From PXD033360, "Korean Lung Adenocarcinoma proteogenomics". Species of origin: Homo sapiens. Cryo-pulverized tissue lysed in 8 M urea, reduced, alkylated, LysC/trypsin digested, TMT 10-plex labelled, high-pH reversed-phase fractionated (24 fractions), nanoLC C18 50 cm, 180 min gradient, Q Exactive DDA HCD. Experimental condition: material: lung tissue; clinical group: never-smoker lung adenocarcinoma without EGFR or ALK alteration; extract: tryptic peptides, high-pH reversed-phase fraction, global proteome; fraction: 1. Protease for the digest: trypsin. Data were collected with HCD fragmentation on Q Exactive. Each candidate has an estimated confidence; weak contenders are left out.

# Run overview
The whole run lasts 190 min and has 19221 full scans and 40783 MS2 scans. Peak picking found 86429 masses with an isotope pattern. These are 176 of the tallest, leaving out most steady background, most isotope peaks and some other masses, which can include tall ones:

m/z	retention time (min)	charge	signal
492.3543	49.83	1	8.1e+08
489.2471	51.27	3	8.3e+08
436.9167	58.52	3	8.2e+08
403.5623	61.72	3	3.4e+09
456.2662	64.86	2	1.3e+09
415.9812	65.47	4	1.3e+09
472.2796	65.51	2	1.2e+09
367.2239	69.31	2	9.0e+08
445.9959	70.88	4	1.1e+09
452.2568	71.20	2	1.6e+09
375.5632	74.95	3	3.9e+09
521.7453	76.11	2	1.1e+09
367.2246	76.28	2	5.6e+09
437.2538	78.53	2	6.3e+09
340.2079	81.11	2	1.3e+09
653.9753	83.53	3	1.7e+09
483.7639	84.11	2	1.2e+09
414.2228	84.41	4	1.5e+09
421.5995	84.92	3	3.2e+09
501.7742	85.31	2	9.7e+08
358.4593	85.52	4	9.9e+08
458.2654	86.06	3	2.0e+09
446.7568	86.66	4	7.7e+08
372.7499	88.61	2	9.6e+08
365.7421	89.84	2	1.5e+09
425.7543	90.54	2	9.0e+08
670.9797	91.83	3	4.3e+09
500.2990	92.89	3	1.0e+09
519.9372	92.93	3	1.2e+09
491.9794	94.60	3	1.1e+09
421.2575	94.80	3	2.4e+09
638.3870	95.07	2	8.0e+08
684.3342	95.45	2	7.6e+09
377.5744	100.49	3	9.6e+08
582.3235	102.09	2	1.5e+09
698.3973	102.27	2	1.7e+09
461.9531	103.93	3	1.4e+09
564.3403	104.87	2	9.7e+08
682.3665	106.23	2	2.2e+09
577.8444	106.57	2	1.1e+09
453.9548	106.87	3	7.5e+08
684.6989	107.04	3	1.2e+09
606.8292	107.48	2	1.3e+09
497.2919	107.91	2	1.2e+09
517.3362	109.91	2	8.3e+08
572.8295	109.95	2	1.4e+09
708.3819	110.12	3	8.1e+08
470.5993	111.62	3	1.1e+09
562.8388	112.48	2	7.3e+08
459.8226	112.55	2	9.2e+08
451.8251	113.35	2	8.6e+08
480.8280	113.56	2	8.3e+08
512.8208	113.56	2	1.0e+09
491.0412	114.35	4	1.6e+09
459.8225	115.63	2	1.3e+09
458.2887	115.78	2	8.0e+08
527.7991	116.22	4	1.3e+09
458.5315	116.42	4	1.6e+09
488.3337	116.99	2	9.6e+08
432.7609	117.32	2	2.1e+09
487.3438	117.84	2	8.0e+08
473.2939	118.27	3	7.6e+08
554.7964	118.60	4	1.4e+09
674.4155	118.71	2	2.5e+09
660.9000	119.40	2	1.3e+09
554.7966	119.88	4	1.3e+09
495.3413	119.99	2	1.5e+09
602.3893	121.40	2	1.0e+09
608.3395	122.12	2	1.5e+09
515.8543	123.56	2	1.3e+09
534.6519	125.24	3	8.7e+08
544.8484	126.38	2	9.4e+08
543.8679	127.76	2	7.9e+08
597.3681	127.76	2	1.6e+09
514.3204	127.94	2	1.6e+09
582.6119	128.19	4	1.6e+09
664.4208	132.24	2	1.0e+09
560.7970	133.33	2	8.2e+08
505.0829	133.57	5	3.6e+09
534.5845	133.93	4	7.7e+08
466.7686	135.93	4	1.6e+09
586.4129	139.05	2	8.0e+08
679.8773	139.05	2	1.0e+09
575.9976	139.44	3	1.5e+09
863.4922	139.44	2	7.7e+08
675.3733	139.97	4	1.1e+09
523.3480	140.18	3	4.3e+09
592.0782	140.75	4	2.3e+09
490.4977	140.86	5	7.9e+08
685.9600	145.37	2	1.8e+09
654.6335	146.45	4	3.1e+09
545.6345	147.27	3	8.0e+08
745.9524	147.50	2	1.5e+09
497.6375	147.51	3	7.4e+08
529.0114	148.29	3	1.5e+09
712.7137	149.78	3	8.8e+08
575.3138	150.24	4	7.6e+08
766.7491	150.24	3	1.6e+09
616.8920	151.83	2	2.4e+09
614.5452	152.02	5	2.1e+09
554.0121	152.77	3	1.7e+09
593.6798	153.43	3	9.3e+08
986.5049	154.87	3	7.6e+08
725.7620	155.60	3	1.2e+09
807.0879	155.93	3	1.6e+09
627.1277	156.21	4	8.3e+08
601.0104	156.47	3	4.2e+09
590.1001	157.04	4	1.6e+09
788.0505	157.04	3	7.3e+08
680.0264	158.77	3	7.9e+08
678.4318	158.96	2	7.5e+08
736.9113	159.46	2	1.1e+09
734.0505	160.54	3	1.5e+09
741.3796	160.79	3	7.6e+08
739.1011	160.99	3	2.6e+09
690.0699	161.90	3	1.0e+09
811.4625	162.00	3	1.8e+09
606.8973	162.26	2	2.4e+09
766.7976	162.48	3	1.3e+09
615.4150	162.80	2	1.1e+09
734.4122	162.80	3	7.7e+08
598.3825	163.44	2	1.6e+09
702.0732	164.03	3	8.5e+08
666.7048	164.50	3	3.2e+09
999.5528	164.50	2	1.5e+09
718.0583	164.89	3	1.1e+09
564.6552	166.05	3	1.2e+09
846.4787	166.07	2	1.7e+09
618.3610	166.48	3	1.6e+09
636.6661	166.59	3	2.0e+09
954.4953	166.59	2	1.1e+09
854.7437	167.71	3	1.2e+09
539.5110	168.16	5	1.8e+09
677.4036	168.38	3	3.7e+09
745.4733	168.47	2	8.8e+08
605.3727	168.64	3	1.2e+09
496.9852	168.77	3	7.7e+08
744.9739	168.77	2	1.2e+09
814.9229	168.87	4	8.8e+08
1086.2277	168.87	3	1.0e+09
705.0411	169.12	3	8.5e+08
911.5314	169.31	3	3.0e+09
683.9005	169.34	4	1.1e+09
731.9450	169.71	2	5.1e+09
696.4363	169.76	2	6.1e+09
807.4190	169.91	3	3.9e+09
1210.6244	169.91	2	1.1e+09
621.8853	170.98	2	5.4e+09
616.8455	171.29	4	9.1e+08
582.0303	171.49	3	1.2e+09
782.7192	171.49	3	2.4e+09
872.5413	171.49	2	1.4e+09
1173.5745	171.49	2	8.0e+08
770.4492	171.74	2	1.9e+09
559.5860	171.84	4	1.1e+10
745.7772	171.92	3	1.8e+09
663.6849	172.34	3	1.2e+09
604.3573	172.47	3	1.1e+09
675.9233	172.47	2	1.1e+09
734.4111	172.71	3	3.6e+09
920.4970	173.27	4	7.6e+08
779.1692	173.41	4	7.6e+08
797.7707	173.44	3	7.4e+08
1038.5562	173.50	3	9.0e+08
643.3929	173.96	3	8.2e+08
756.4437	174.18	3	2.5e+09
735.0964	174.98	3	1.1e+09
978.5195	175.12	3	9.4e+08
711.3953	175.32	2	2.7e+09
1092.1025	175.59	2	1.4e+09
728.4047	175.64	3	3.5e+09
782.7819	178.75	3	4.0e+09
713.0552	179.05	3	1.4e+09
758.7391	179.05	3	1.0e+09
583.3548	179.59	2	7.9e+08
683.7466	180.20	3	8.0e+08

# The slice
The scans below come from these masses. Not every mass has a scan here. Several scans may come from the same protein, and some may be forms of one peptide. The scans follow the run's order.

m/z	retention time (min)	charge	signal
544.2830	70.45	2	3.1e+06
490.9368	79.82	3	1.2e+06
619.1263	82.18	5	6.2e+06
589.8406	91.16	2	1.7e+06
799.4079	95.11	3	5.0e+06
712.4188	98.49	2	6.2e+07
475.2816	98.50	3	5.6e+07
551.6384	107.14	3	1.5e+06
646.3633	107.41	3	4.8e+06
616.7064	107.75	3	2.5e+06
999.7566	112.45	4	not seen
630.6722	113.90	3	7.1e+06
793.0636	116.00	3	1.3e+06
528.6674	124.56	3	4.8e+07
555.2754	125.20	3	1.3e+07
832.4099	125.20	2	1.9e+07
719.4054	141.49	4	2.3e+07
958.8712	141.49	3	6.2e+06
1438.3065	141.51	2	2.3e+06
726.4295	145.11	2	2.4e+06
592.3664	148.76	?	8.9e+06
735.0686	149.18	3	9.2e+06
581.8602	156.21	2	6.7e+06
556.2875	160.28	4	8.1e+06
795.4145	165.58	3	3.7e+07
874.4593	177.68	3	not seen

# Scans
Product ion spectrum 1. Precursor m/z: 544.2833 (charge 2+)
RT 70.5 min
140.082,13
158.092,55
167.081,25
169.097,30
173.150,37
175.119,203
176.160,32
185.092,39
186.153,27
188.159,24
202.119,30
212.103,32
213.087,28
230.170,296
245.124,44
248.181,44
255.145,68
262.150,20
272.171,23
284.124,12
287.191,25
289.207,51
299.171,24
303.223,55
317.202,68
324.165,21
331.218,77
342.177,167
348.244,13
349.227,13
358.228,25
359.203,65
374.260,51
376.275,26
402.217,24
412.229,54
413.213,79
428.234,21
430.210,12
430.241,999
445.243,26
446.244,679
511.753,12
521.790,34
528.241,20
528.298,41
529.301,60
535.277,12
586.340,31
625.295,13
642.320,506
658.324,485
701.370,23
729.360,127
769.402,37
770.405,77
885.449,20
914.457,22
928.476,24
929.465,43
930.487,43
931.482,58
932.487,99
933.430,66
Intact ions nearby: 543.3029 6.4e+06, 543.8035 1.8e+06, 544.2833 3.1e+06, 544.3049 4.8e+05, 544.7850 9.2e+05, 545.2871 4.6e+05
Annotated peaks:
158.092 y1-NH3
167.081 internal PS-H2O
169.097 internal AP
175.119 y1
185.092 internal PS
213.087 internal DP
230.170 tag ion
245.124 y2-NH3
262.150 y2
284.124 internal PDA
303.223 a1
331.218 b1
342.177 y3-NH3
359.203 y3
412.229 y4-H2O
413.213 y4-NH3
428.234 b2-H2O
430.241 y4
446.244 b2
528.241 y5-NH3
535.277 parent-H2O^2
625.295 y6-NH3
642.320 y6
658.324 b4
701.370 a5
729.360 b5
Best match: [TMT6plex]-TDPDAPSR [high]
From: Phosphatidylethanolamine-binding protein 1 (PEBP1, P30086)

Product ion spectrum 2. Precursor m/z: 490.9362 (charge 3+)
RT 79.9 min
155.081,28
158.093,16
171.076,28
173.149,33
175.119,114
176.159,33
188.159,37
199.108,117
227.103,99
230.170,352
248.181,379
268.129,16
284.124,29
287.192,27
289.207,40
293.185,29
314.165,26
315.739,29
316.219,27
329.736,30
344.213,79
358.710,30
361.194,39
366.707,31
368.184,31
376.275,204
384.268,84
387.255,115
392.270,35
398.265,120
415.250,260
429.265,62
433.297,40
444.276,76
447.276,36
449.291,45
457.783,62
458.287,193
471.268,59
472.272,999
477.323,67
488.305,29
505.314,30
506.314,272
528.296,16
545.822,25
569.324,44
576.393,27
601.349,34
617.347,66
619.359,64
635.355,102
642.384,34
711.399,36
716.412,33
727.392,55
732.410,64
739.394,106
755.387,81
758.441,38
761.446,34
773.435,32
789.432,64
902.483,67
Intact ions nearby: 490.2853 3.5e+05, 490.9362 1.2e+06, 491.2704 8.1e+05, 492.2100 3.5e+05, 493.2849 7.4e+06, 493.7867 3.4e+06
Annotated peaks:
155.081 internal GP
171.076 internal P[Oxidation]G
230.170 tag ion
268.129 internal GPP[Oxidation]
284.124 internal P[Oxidation]GP[Oxidation]
287.192 b1
316.219 a2
344.213 b2
366.707 y5^2
376.275 y1
387.255 a3
415.250 b3
433.297 y2
444.276 a4
472.272 b4
569.324 b5
601.349 y4-H2O
619.359 y4
711.399 a7
732.410 y5
739.394 b7
789.432 y6
902.483 y7
Best match: [TMT6plex]-GGAGPP[Oxidation]GP[Oxidation]EGGK[TMT6plex] [medium]
From: Collagen alpha-1(III) chain (COL3A1, P02461), if the peptide is right

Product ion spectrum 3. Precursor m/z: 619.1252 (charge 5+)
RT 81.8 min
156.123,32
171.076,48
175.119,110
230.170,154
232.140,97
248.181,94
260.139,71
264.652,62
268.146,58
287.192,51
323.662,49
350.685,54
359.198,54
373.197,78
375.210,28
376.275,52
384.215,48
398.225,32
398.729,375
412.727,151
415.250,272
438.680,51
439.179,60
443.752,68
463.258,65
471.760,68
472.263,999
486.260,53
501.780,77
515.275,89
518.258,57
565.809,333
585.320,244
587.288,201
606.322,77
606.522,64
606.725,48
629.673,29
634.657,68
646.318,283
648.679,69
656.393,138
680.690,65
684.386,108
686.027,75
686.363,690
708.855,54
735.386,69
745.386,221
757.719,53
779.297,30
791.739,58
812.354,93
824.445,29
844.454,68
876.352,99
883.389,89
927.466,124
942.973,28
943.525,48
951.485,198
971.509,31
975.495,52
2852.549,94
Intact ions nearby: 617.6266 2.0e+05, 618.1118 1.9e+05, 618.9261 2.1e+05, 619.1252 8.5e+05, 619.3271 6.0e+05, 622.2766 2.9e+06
Annotated peaks:
175.119 y1
230.170 tag ion
287.192 b1
398.225 b2-NH3
415.250 b2
501.780 y7^2
565.809 y9^2
585.320 b4
606.322 parent-CH4SO^5
606.522 parent-CH4SO^5 M+1
606.725 parent-CH4SO^5 M+2
629.673 y14^3
648.679 y15^3
656.393 a5
684.386 b5
686.363 y16^3
708.855 y12^2
735.386 y17^3
824.445 b7-CH4SO
971.509 b8-CH4SO
Best match: [TMT6plex]-GQP[Oxidation]GVM[Oxidation]GFP[Oxidation]GP[Oxidation]K[TMT6plex]GNDGAP[Oxidation]GK[TMT6plex]NGER [medium]
From: Collagen alpha-1(III) chain (COL3A1, P02461), if the peptide is right

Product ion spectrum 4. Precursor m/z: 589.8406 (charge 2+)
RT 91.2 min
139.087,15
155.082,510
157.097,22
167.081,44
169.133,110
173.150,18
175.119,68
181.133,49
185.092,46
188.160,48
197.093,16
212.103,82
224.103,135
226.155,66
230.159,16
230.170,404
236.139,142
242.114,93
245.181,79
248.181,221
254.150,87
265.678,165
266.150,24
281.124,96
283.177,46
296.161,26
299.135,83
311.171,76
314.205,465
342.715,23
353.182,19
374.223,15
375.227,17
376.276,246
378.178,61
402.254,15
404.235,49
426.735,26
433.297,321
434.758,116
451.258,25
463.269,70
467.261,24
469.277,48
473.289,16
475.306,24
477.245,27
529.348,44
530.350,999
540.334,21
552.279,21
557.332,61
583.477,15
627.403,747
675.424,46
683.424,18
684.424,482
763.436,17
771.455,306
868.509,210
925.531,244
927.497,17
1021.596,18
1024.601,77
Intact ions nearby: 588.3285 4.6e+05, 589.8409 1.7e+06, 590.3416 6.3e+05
Annotated peaks:
155.082 b2
157.097 internal VG
167.081 internal PS-H2O
185.092 internal PS
224.103 internal GPS-H2O
226.155 a3
230.170 tag ion
236.139 b3-H2O
242.114 internal GPS
254.150 b3
283.177 a4
299.135 internal GPSG
311.171 b4
342.715 y5^2
376.276 y1
433.297 y2
434.758 y7^2
463.269 y8^2
477.245 b6-H2O
530.350 y3
552.279 b7
627.403 y4
684.424 y5
771.455 y6
868.509 y7
925.531 y8
1024.601 y9
Best match: GPVGPSGPPGK[TMT6plex] [high]
From: Collagen alpha-1(III) chain (COL3A1, P02461)

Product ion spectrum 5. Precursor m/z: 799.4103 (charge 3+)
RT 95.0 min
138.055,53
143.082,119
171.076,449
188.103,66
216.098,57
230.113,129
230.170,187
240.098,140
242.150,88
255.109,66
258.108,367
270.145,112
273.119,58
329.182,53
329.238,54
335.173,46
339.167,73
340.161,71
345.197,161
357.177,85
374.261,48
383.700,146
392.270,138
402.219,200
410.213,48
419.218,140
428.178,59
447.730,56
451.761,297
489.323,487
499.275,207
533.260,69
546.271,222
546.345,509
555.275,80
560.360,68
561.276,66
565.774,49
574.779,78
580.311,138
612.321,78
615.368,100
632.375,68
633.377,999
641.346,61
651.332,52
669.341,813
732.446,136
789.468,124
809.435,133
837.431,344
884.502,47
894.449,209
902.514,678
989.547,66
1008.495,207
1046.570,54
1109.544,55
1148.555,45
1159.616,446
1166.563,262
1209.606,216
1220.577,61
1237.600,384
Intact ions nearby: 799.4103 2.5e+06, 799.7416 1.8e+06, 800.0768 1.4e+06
Annotated peaks:
143.082 internal P[Oxidation]G-CO
171.076 internal P[Oxidation]G
188.103 internal NT-CO
216.098 internal NT
230.113 internal TGA
230.170 tag ion
240.098 internal P[Oxidation]GS-H2O
255.109 internal GNT-H2O
258.108 internal P[Oxidation]GS
270.145 internal P[Oxidation]GV
273.119 internal GNT
339.167 internal P[Oxidation]GPA
340.161 internal PAGN
345.197 b1
357.177 internal SP[Oxidation]GV
402.219 b2
428.178 internal P[Oxidation]GSP[Oxidation]G
451.761 y7^2
489.323 y2
499.275 b3
546.345 y3
580.311 y10^2
612.321 b4
615.368 y4-H2O
633.377 y4
641.346 a5
651.332 b5-H2O
669.341 b5
732.446 y5
789.468 y6
809.435 a7
837.431 b7
884.502 y7-H2O
894.449 b8
902.514 y7
989.547 y8
1008.495 b9
1046.570 y9
1109.544 b10
1148.555 b11-H2O
1159.616 y10
1166.563 b11
1209.606 a12
1220.577 b12-NH3
1237.600 b12
Best match: [TMT6plex]-DGPP[Oxidation]GPAGNTGAP[Oxidation]GSP[Oxidation]GVSGP[Oxidation]K[TMT6plex] [fairly high]
From: Collagen alpha-1(III) chain (COL3A1, P02461)

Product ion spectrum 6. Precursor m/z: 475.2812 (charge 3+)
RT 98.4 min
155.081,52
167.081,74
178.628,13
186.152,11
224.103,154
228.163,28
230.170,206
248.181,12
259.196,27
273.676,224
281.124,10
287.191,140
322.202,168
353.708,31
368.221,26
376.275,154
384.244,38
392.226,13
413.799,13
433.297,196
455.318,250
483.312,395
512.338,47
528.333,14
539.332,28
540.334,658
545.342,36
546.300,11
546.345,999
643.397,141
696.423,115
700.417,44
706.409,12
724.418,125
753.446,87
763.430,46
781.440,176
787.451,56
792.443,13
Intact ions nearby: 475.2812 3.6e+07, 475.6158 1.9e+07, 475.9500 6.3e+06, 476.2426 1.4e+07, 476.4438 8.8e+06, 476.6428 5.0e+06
Annotated peaks:
155.081 internal GP
230.170 tag ion
259.196 a1
273.676 y3^2
287.191 b1
322.202 y4^2
376.275 y1
384.244 b2
433.297 y2
455.318 a3
483.312 b3
512.338 a4
528.333 y3-H2O
540.334 b4
546.345 y3
643.397 y4
696.423 a6
700.417 y5
706.409 b6-H2O
724.418 b6
753.446 a7
763.430 b7-H2O
781.440 b7
787.451 y6
Best match: [TMT6plex]-GPVGPSGPP[Oxidation]GK[TMT6plex] [fairly high]
From: Collagen alpha-1(III) chain (COL3A1, P02461)

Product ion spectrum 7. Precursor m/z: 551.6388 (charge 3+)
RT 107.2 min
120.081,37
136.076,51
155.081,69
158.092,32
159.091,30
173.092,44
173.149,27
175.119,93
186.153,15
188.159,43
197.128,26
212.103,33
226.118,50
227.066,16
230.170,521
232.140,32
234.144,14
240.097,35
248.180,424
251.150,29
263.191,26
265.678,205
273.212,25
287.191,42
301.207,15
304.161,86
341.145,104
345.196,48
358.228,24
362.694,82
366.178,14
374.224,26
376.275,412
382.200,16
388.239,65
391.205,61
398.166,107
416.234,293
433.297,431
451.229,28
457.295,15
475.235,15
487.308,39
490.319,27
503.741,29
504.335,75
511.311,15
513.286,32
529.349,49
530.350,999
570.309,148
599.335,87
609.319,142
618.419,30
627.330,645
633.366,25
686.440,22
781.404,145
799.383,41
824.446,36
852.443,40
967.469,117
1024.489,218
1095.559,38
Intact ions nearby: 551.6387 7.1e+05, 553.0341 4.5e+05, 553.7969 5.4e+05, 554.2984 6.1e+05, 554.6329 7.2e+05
Annotated peaks:
155.081 internal PG
197.128 internal VP
212.103 internal PGG
226.118 internal PGA
230.170 tag ion
265.678 y3^2
287.191 b1
341.145 internal EPGG
366.178 internal PGGPG
376.275 y1
388.239 a2
398.166 internal PGADG
416.234 b2
433.297 y2
513.286 b3
530.350 y3
570.309 b4
599.335 a5
609.319 b5-H2O
627.330 b5
686.440 y5
781.404 b7
824.446 a8
852.443 b8
967.469 b9
1024.489 b10
Best match: [TMT6plex]-GEPGGPGADGVPGK[TMT6plex] [high]
From: Collagen alpha-1(III) chain (COL3A1, P02461)

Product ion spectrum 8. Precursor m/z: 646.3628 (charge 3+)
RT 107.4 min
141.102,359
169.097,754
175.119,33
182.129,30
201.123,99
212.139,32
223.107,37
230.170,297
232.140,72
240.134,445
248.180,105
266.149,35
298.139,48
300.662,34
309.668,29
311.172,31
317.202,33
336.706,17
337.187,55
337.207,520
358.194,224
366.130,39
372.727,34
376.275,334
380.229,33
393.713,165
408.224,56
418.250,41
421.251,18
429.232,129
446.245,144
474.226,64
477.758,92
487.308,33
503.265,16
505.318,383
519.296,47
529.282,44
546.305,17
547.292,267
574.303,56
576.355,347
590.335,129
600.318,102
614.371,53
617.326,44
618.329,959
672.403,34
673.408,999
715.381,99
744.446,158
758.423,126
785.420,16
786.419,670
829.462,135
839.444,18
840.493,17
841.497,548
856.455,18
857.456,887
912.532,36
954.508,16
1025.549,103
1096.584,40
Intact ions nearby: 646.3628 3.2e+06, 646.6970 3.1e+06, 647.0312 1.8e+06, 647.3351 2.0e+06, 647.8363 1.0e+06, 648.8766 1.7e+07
Annotated peaks:
141.102 internal AP-CO
169.097 internal AP
230.170 tag ion
240.134 internal APA
266.149 internal PAP
298.139 internal PAE
311.172 internal APAA
317.202 b1
337.187 internal PAAP
337.207 y4^2
372.727 y5^2
376.275 y1
408.224 internal PAAPA
418.250 a2
421.251 y6^2
446.245 b2
487.308 y2-H2O
505.318 y2
519.296 a3
529.282 b3-H2O
547.292 b3
576.355 y3
590.335 a4
600.318 b4-H2O
618.329 b4
673.408 y4
715.381 b5
744.446 y5
758.423 a6
786.419 b6
829.462 a7
839.444 b7-H2O
841.497 y6
857.456 b7
912.532 y7
954.508 b8
1025.549 b9
1096.584 b10
Best match: [TMT6plex]-SETAPAAPAAPAPAEK[TMT6plex] [high]
From: Histone H1.4 (H1-4, P10412)

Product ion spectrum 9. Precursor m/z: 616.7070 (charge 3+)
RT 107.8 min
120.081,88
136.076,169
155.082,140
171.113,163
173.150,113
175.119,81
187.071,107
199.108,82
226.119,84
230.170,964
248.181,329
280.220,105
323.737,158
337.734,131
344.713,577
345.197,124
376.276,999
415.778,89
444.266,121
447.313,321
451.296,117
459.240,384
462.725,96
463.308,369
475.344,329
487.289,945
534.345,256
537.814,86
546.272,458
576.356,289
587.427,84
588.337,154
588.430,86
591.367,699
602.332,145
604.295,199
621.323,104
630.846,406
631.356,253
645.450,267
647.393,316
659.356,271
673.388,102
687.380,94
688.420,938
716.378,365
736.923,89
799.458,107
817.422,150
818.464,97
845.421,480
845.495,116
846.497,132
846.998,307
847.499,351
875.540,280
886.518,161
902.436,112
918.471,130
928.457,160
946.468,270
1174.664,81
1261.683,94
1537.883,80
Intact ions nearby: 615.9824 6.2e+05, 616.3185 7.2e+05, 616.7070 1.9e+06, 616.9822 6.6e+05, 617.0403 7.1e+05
Annotated peaks:
230.170 tag ion
337.734 b2^2
376.276 y1
475.344 y2
487.289 b5^2
537.814 b6^2
587.427 b1
588.430 y3
602.332 b7^2
630.846 b8^2
645.450 y4
736.923 b10^2
875.540 y6
1261.683 y10
Best match: [TMT6plex]-K[TMT6plex]SPSDTEGLVK[TMT6plex] [high]
From: Myelin protein zero-like protein 1 (MPZL1, O95297)

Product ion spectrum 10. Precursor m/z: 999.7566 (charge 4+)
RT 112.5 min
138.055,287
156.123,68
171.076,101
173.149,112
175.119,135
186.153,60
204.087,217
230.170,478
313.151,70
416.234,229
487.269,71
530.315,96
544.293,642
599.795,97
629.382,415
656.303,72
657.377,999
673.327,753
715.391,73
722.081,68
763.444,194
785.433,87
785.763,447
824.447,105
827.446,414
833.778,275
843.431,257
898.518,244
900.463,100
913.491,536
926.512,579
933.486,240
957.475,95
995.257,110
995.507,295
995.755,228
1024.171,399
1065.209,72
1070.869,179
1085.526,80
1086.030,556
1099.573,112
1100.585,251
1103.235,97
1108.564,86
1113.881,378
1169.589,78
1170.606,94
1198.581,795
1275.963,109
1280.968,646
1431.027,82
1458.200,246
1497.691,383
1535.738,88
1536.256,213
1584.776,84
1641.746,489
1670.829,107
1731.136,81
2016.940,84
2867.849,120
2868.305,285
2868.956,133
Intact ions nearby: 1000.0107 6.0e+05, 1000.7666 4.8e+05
Annotated peaks:
171.076 internal P[Oxidation]G
175.119 y1
230.170 tag ion
313.151 internal P[Oxidation]GAA
416.234 b2
487.269 b3
530.315 internal DGK[TMT6plex]
544.293 b4
599.795 y13^2
629.382 a5
656.303 y7-NH3
657.377 b5
673.327 y7
785.433 internal P[Oxidation]GAK[TMT6plex]GE
785.763 b18^3
827.446 b7
833.778 b20^3
843.431 y9
898.518 a8
913.491 b15^2
926.512 b8
933.486 b23^3
957.475 y10
995.257 parent-H2O^4
995.507 parent-NH3^4
995.755 parent-NH3^4 M+1
1024.171 y28^3
1070.869 b28^3
1085.526 y12
1086.030 y21^2
1108.564 b29^3
1113.881 y31^3
1198.581 y13
1497.691 y16
1641.746 y18
Best match: [TMT6plex]-GEAGIP[Oxidation]GVP[Oxidation]GAK[TMT6plex]GEDGK[TMT6plex]DGSP[Oxidation]GEP[Oxidation]GANGLP[Oxidation]GAAGER [low]
From: Collagen alpha-1(III) chain (COL3A1, P02461), if the peptide is right

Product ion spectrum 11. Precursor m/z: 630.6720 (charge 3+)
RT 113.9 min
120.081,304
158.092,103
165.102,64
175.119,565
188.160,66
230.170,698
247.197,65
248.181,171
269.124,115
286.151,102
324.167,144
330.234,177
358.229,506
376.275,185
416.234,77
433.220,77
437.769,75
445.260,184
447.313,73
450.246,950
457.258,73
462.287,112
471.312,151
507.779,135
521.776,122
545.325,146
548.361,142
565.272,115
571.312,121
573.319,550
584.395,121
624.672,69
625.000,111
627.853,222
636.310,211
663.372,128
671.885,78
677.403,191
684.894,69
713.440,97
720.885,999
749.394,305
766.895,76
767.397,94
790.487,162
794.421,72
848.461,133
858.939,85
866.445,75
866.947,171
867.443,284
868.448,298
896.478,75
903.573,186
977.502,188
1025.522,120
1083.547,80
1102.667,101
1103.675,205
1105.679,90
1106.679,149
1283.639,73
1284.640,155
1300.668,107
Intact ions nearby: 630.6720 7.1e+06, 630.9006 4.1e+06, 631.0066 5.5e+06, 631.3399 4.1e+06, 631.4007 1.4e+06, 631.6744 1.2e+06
Annotated peaks:
120.081 Imm-F
158.092 y1-NH3
175.119 y1
230.170 tag ion
286.151 y2-NH3
330.234 a1
358.229 b1
433.220 y3-NH3
445.260 b2
450.246 y3
457.258 b6^2
521.776 b7^2
545.325 a3
565.272 y4
571.312 b8^2
573.319 b3
624.672 parent-H2O^3
625.000 parent-NH3^3
627.853 b9^2
636.310 y5
663.372 b10^2
720.885 b11^2
749.394 y6
766.895 y13^2
767.397 y13^2 M+1
794.421 b12^2
848.461 y7
896.478 b6-NH3
977.502 y8
1025.522 b7-NH3
1300.668 y11-NH3
Best match: [TMT6plex]-QSQPSREVLADFQR [high]
From: Cartilage-associated protein (CRTAP, O75718)

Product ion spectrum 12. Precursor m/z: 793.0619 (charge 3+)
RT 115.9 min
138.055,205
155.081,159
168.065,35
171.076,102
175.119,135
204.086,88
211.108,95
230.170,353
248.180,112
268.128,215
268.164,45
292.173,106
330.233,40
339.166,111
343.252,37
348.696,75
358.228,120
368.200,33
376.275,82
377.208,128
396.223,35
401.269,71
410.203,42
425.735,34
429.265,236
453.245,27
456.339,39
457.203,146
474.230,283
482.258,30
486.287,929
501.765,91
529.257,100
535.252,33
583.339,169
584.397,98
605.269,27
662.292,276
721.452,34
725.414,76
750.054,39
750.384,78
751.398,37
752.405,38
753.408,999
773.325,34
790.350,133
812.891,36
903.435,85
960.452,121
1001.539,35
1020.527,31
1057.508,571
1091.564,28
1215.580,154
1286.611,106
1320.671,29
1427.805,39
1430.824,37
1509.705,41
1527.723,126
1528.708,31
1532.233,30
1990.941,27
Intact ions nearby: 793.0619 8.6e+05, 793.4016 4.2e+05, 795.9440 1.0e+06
Annotated peaks:
155.081 internal GP
171.076 internal P[Oxidation]G
175.119 y1
211.108 internal PP[Oxidation]
230.170 tag ion
268.128 internal GPP[Oxidation]
268.164 internal PGL
330.233 a2
339.166 internal AGPP[Oxidation]
358.228 b2
396.223 internal PGLQ
401.269 a3
410.203 internal PP[Oxidation]GAA
429.265 b3
453.245 internal PGLQG
457.203 y4-NH3
474.230 y4
486.287 b4
529.257 y10^2
535.252 internal PP[Oxidation]GPP[Oxidation]G
583.339 b5
605.269 y5
662.292 y6
725.414 a7
753.408 b7
773.325 y7-NH3
790.350 y7
812.891 y17^2
903.435 y8
960.452 y9
1020.527 b10
1057.508 y10
1091.564 b11
1215.580 y12
1286.611 y13
1320.671 b14
1509.705 y16-H2O
1527.723 y16
Best match: [TMT6plex]-GAAGPP[Oxidation]GPP[Oxidation]GAAGTPGLQGMP[Oxidation]GER [medium]
From: Collagen alpha-1(III) chain (COL3A1, P02461), if the peptide is right

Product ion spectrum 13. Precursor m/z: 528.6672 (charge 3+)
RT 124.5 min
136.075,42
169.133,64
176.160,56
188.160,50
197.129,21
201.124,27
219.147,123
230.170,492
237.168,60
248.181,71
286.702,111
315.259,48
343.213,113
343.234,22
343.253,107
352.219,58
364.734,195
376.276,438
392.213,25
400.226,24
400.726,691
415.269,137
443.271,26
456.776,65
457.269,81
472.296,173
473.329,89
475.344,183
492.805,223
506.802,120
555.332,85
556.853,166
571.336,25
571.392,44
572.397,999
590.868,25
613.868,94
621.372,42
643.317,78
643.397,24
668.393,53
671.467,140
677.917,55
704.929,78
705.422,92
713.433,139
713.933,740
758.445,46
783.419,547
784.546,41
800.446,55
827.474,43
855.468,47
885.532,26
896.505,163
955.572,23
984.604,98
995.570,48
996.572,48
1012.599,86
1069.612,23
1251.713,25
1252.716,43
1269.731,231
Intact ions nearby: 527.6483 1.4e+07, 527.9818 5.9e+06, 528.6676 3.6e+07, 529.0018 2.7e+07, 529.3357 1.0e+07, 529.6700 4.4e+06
Annotated peaks:
169.133 internal VP-CO
197.129 internal VP
230.170 tag ion
286.702 y3^2
315.259 a1
343.213 b4^2
343.253 b1
376.276 y1
392.213 b5-NH3^2
400.726 b5^2
457.269 b6^2
472.296 b2
475.344 y2
506.802 b7^2
555.332 b8^2
556.853 y8^2
572.397 y3
621.372 y9^2
668.393 b4-NH3
671.467 y4
783.419 b5-NH3
784.546 y5
800.446 b5
896.505 b6-NH3
984.604 a7
995.570 b7-NH3
996.572 b7-NH3 M+1
1012.599 b7
Best match: [TMT6plex]-LEGRDIVPVK[TMT6plex] [high]
From: V-set and immunoglobulin domain-containing protein 1 (VSIG1, Q86XK7)

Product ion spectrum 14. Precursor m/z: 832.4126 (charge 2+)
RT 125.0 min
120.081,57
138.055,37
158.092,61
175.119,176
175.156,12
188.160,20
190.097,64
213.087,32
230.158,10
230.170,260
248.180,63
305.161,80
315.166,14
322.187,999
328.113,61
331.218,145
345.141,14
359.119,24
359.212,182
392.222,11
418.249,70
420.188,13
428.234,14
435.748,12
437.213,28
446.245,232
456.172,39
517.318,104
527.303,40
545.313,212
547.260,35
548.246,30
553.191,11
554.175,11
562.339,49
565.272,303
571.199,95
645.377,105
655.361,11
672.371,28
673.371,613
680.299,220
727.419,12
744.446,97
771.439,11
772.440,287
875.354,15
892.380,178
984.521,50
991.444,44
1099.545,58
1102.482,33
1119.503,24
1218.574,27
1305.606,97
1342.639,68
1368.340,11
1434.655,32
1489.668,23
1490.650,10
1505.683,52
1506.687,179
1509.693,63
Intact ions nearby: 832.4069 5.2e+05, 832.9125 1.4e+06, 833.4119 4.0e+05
Annotated peaks:
120.081 Imm-F
158.092 y1-NH3
175.119 y1
213.087 internal PD
230.170 tag ion
305.161 y2-NH3
315.166 internal SVQ
322.187 y2
328.113 internal PDD
331.218 a1
359.119 internal DDQ
359.212 b1
418.249 a2
420.188 y3-NH3
428.234 b2-H2O
437.213 y3
446.245 b2
456.172 internal PDDQ
517.318 a3
527.303 b3-H2O
545.313 b3
547.260 y4-H2O
548.246 y4-NH3
565.272 y4
571.199 internal PDDQD
645.377 a4
655.361 b4-H2O
673.371 b4
680.299 y5
744.446 a5
772.440 b5
875.354 y7-NH3
892.380 y7
984.521 b7
991.444 y8
1099.545 b8
1102.482 y9-NH3
1119.503 y9
1218.574 y10
1305.606 y11
1342.639 b10
Best match: [TMT6plex]-ESVQVPDDQDFR [high]
From: START domain-containing protein 10 (STARD10, Q9Y365)

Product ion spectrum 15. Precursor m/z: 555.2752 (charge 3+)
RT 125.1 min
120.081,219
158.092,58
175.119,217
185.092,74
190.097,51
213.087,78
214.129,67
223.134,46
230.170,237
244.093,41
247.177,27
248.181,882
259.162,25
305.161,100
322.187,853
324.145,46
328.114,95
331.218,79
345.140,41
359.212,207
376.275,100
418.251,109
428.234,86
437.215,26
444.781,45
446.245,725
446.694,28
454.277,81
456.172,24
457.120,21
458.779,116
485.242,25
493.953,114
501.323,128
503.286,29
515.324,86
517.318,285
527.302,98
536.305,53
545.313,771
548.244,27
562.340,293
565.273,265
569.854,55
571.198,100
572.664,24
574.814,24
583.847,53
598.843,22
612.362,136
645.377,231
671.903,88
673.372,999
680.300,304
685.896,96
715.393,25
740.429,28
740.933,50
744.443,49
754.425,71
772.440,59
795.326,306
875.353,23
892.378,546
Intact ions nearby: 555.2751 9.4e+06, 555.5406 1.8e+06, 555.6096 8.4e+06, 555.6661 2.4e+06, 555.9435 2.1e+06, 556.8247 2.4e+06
Same neutral mass as scan 14, at another charge and at about the same time. Recurring here: scan 14's b4, b5, y1, y2, y3, y4, y5 and y7.
Annotated peaks:
120.081 Imm-F
158.092 y1-NH3
175.119 y1
185.092 internal PD-CO
213.087 internal PD
230.170 tag ion
244.093 internal DQ
305.161 y2-NH3
322.187 y2
328.114 internal PDD
331.218 a1
359.212 b1
418.251 a2
428.234 b2-H2O
437.215 y3
446.245 b2
446.694 y7^2
456.172 internal PDDQ
517.318 a3
527.302 b3-H2O
545.313 b3
548.244 y4-NH3
565.273 y4
571.198 internal PDDQD
645.377 a4
673.372 b4
680.300 y5
744.443 a5
754.425 b5-H2O
772.440 b5
795.326 y6
875.353 y7-NH3
892.378 y7
Best match: [TMT6plex]-ESVQVPDDQDFR [high]
From: START domain-containing protein 10 (STARD10, Q9Y365)

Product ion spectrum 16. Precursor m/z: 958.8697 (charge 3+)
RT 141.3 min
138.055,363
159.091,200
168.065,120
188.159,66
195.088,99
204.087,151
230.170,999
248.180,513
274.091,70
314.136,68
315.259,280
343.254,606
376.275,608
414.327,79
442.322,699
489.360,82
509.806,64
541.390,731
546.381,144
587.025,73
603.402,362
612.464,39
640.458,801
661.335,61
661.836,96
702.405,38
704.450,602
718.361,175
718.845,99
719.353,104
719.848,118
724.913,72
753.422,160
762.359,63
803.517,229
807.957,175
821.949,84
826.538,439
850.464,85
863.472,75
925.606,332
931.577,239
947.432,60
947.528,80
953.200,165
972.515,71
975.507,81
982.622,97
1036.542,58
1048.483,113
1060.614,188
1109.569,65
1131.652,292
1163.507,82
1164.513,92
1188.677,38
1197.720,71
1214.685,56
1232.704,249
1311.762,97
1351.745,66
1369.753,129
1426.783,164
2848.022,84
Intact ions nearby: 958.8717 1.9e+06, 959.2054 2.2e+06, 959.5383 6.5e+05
Annotated peaks:
159.091 Imm-W
195.088 internal HG
230.170 tag ion
315.259 a1
343.254 b1
376.275 y1
414.327 a2
442.322 b2
489.360 y2
541.390 b3
546.381 y3
603.402 y4
612.464 a4
640.458 b4
704.450 y5
724.913 b11^2
753.422 b12^2
803.517 y6
821.949 b13^2
826.538 b5
863.472 b14-H2O^2
925.606 b6
931.577 y7
953.200 parent-NH3^3
972.515 b16^2
975.507 y17^2
982.622 b7
1036.542 b17^2
1060.614 y8
1109.569 y19-NH3^2
1131.652 y9
1197.720 b9
1214.685 y10-H2O
1232.704 y10
1311.762 b10
1351.745 y11-H2O
1369.753 y11
1426.783 y12
Best match: [TMT6plex]-IVVVWVGTNNHGHTAEQVTGGIK[TMT6plex] [high]
From: Platelet-activating factor acetylhydrolase IB subunit alpha1 (PAFAH1B3, Q15102)

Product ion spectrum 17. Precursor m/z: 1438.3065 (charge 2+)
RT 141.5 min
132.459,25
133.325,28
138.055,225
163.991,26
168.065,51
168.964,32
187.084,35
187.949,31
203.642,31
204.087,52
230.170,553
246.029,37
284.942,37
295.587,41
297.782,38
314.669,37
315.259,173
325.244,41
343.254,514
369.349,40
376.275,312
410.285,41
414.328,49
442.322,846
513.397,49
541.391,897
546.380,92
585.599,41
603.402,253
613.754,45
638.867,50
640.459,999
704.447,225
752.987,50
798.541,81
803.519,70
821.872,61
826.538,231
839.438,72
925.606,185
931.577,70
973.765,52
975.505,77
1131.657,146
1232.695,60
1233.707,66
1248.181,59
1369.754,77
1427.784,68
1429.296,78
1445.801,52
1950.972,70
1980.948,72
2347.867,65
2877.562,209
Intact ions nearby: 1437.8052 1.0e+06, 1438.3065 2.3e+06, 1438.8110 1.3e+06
Annotated peaks:
230.170 tag ion
315.259 a1
343.254 b1
376.275 y1
414.328 a2
442.322 b2
513.397 a3
541.391 b3
546.380 y3
603.402 y4
640.459 b4
704.447 y5
798.541 a5
803.519 y6
826.538 b5
839.438 y14^2
925.606 b6
931.577 y7
975.505 y17^2
1131.657 y9
1232.695 y10
1233.707 y10 M+1
1369.754 y11
1429.296 parent-NH3^2
Best match: [TMT6plex]-IVVVWVGTNNHGHTAEQVTGGIK[TMT6plex] selected as M+1 [fairly high]
From: Platelet-activating factor acetylhydrolase IB subunit alpha1 (PAFAH1B3, Q15102)

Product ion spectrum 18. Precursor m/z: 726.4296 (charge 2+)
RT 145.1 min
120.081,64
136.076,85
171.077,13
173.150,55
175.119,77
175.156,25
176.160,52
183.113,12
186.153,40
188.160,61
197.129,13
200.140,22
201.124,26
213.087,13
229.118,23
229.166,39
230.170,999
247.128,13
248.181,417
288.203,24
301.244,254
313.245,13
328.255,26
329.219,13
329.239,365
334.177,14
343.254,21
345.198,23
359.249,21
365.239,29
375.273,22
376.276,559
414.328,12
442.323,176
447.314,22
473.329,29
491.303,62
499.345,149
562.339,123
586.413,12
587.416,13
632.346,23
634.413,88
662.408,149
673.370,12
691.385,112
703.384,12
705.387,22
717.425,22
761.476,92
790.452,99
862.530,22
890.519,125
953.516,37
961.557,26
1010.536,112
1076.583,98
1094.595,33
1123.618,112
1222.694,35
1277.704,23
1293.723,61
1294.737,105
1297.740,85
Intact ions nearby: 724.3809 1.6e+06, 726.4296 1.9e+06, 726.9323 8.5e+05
Annotated peaks:
136.076 Imm-Y
201.124 internal VE-CO
229.118 internal VE
230.170 tag ion
301.244 a1
329.239 b1
334.177 internal LGY
359.249 y1-NH3
376.276 y1
414.328 a2
442.323 b2
491.303 y2
499.345 b3
562.339 y3
634.413 a4
662.408 b4
673.370 y4-H2O
691.385 y4
717.425 parent-H2O^2
761.476 b5
790.452 y5
862.530 a6
890.519 b6
953.516 y6
961.557 b7
1010.536 y7
1076.583 b8
1123.618 y8
Best match: [TMT6plex]-VLGYVEADK[TMT6plex] [high]
From: Signal-transducing adaptor protein 2 (STAP2, Q9UGK3)

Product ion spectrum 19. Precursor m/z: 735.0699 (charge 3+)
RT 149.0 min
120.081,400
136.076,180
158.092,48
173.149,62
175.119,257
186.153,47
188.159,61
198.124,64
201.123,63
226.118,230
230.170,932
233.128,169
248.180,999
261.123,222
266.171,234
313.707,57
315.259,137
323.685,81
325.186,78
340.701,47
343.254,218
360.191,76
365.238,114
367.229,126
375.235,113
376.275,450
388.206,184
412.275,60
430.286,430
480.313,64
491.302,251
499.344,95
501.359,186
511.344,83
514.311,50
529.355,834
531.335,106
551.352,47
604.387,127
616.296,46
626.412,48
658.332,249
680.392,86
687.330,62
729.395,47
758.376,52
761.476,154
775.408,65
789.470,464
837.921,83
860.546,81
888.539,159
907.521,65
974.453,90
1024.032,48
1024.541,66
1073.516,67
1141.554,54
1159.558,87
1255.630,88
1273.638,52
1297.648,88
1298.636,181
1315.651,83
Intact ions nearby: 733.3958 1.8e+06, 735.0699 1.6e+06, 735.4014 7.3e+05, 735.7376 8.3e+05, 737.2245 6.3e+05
Annotated peaks:
136.076 Imm-Y
158.092 y1-NH3
175.119 y1
198.124 internal PQ-CO
201.123 internal VT
226.118 internal PQ
230.170 tag ion
233.128 internal PY-CO
261.123 internal PY
266.171 y4^2
315.259 a1
323.685 y5^2
325.186 internal VPQ
343.254 b1
360.191 internal VPY
375.235 y3
388.206 y6^2
412.275 b2-H2O
430.286 b2
501.359 a3
511.344 b3-H2O
514.311 y4-NH3
529.355 b3
531.335 y4
626.412 b4
658.332 y11^2
729.395 parent-NH3^3
758.376 y6-NH3
761.476 a5
775.408 y6
789.470 b5
837.921 y14^2
860.546 a6
888.539 b6
974.453 y8-NH3
1073.516 y9-NH3
1297.648 y11-H2O
1298.636 y11-NH3
1315.651 y11
Best match: [TMT6plex]-LSVPYVPQVTDEDRLSR [high]
From: Protein EFR3 homolog A (EFR3A, Q14156)

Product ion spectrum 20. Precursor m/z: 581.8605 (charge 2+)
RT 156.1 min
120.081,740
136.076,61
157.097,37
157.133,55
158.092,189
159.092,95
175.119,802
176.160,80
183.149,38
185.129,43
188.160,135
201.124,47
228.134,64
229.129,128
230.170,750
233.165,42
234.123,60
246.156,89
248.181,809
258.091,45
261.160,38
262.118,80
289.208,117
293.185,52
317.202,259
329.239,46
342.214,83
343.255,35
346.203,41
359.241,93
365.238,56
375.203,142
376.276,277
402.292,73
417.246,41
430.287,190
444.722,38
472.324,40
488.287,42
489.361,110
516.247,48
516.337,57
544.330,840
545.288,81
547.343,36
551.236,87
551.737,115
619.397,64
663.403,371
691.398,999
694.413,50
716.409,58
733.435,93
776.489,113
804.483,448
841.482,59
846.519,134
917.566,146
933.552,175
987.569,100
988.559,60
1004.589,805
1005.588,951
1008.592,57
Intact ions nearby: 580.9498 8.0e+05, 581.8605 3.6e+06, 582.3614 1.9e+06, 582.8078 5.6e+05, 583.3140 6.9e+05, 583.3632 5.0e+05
Annotated peaks:
120.081 Imm-F
157.133 internal LA-CO
158.092 y1-NH3
175.119 y1
185.129 internal LA
228.134 internal LN
229.129 y2-NH3
230.170 tag ion
233.165 internal FI-CO
234.123 internal NF-CO
246.156 y2
261.160 internal FI
262.118 internal NF
289.208 a1
317.202 b1
342.214 y3-NH3
359.241 y3
375.203 internal LNF
402.292 a2
430.287 b2
472.324 y4
488.287 internal LNFI
516.337 a3
544.330 b3
619.397 y5
663.403 a4
691.398 b4
716.409 y6-NH3
733.435 y6
776.489 a5
804.483 b5
846.519 y7
917.566 b6
Best match: [TMT6plex]-SLNFILAR [high]
From: Epidermal growth factor receptor kinase substrate 8-like protein 3 (EPS8L3, Q8TE67)

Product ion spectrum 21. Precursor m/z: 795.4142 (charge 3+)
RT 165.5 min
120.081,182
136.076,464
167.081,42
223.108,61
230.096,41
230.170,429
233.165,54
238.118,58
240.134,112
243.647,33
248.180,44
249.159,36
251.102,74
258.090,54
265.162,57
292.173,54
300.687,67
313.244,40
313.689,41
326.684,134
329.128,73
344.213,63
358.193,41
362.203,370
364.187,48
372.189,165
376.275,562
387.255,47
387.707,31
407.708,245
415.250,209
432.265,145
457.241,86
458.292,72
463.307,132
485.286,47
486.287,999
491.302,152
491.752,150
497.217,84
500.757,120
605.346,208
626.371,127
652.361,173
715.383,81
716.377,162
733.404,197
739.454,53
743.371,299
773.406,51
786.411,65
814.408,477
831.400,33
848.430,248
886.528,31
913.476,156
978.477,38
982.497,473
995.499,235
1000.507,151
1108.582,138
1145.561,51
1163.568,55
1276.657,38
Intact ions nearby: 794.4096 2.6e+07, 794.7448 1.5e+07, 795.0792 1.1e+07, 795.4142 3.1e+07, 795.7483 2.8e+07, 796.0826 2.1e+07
Annotated peaks:
120.081 Imm-F
136.076 Imm-Y
223.108 internal SY-CO
230.096 internal PC[Carbamidomethyl]-CO
230.170 tag ion
240.134 internal AAP
251.102 internal SY
258.090 internal PC[Carbamidomethyl]
329.128 internal APC[Carbamidomethyl]
344.213 b1
364.187 internal SYL
376.275 y1
387.255 a2
415.250 b2
458.292 a3
486.287 b3
491.302 y2
605.346 y3
716.377 y4-NH3
733.404 y4
743.371 b5
786.411 a6
814.408 b6
831.400 y5-NH3
848.430 y5
913.476 b7
978.477 y6-NH3
982.497 b8-H2O
995.499 y6
1000.507 b8
1108.582 y7
1145.561 b9-H2O
1163.568 b9
1276.657 b10
Best match: [TMT6plex]-NAAPC[Carbamidomethyl]AVSYLLFDQNDK[TMT6plex] [high]
From: Cartilage-associated protein (CRTAP, O75718)

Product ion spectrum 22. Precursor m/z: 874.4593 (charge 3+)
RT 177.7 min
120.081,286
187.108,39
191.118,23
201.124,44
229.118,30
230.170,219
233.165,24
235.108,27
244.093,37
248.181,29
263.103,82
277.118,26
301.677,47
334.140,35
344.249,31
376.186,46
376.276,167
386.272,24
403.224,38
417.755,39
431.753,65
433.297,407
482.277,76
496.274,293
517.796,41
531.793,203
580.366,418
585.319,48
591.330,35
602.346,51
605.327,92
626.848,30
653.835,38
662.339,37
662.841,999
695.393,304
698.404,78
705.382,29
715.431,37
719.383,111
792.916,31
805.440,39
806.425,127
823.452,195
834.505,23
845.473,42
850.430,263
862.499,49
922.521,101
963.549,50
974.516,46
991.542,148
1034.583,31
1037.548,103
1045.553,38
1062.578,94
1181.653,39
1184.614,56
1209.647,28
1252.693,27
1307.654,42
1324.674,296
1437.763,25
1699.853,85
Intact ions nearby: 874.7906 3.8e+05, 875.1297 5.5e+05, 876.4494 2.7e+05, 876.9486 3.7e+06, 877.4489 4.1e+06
Annotated peaks:
120.081 Imm-F
201.124 internal DL-CO
229.118 internal DL
230.170 tag ion
235.108 internal FD-CO
244.093 internal QD
263.103 internal FD
277.118 internal FE
301.677 b3^2
334.140 internal AFD
376.186 internal FDL
376.276 y1
386.272 b1
403.224 y5-H2O^2
431.753 b5^2
433.297 y2
496.274 b6^2
531.793 b7^2
580.366 y3
585.319 b3-NH3
602.346 b3
605.327 b8^2
653.835 b9-H2O^2
662.841 b9^2
695.393 y4
698.404 b4-NH3
715.431 b4
719.383 b10^2
792.916 b11^2
805.440 y5-H2O
806.425 y5-NH3
823.452 y5
834.505 a5
845.473 b5-NH3
850.430 b12^2
862.499 b5
922.521 y6
963.549 a6
974.516 b6-NH3
991.542 b6
1034.583 a7
1037.548 y7
1045.553 b7-NH3
1062.578 b7
1181.653 a8
1184.614 y8
1209.647 b8
1307.654 b9-NH3
1324.674 b9
1437.763 b10
1699.853 b12
Best match: [TMT6plex]-RSELFEAFDLFDVQDFGK[TMT6plex] [high]
From: Proto-oncogene vav (VAV1, P15498)

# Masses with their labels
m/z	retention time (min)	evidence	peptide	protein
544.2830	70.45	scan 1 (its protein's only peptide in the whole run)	[TMT6plex]-TDPDAPSR	PEBP1 (rests on one peptide)
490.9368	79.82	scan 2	[TMT6plex]-GGAGPP[Oxidation]GP[Oxidation]EGGK[TMT6plex] (uncertain)	COL3A1, if the peptide is right
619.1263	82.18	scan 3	[TMT6plex]-GQP[Oxidation]GVM[Oxidation]GFP[Oxidation]GP[Oxidation]K[TMT6plex]GNDGAP[Oxidation]GK[TMT6plex]NGER (uncertain)	COL3A1, if the peptide is right
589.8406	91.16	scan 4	GPVGPSGPPGK[TMT6plex]	COL3A1
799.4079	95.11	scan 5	[TMT6plex]-DGPP[Oxidation]GPAGNTGAP[Oxidation]GSP[Oxidation]GVSGP[Oxidation]K[TMT6plex]	COL3A1
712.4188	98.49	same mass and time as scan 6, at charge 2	[TMT6plex]-GPVGPSGPP[Oxidation]GK[TMT6plex]	COL3A1
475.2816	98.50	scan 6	[TMT6plex]-GPVGPSGPP[Oxidation]GK[TMT6plex]	COL3A1
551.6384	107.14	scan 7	[TMT6plex]-GEPGGPGADGVPGK[TMT6plex]	COL3A1
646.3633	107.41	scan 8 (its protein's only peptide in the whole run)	[TMT6plex]-SETAPAAPAAPAPAEK[TMT6plex]	H1-4 (rests on one peptide)
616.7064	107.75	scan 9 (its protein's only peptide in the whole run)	[TMT6plex]-K[TMT6plex]SPSDTEGLVK[TMT6plex]	MPZL1 (rests on one peptide)
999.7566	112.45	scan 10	[TMT6plex]-GEAGIP[Oxidation]GVP[Oxidation]GAK[TMT6plex]GEDGK[TMT6plex]DGSP[Oxidation]GEP[Oxidation]GANGLP[Oxidation]GAAGER (only a guess)	COL3A1, if the peptide is right
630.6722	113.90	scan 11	[TMT6plex]-QSQPSREVLADFQR	CRTAP
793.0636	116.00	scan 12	[TMT6plex]-GAAGPP[Oxidation]GPP[Oxidation]GAAGTPGLQGMP[Oxidation]GER (uncertain)	COL3A1, if the peptide is right
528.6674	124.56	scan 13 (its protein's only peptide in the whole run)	[TMT6plex]-LEGRDIVPVK[TMT6plex]	VSIG1 (rests on one peptide)
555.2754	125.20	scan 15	[TMT6plex]-ESVQVPDDQDFR	STARD10
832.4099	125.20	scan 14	[TMT6plex]-ESVQVPDDQDFR	STARD10
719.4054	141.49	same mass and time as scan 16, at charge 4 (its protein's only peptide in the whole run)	[TMT6plex]-IVVVWVGTNNHGHTAEQVTGGIK[TMT6plex]	PAFAH1B3 (rests on one peptide)
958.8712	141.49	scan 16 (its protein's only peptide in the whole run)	[TMT6plex]-IVVVWVGTNNHGHTAEQVTGGIK[TMT6plex]	PAFAH1B3 (rests on one peptide)
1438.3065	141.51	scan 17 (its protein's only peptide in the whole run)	[TMT6plex]-IVVVWVGTNNHGHTAEQVTGGIK[TMT6plex] selected as M+1	PAFAH1B3 (rests on one peptide)
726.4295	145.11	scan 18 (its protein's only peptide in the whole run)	[TMT6plex]-VLGYVEADK[TMT6plex]	STAP2 (rests on one peptide)
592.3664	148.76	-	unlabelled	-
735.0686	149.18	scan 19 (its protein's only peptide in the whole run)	[TMT6plex]-LSVPYVPQVTDEDRLSR	EFR3A (rests on one peptide)
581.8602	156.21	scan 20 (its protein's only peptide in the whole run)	[TMT6plex]-SLNFILAR	EPS8L3 (rests on one peptide)
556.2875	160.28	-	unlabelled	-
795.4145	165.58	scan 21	[TMT6plex]-NAAPC[Carbamidomethyl]AVSYLLFDQNDK[TMT6plex]	CRTAP
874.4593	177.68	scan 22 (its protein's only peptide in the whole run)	[TMT6plex]-RSELFEAFDLFDVQDFGK[TMT6plex]	VAV1 (rests on one peptide)

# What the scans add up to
- Scans 4, 5, 6 and 7: 3 peptides of Collagen alpha-1(III) chain (COL3A1, P02461). These scans cover residues 744-757, 902-923 and 1140-1150 of its 1466 residues. Scans 2, 3, 10 and 12 may belong here too.
- Scans 11 and 21: 2 peptides of Cartilage-associated protein (CRTAP, O75718). These scans cover residues 131-144 and 313-329 of its 401 residues.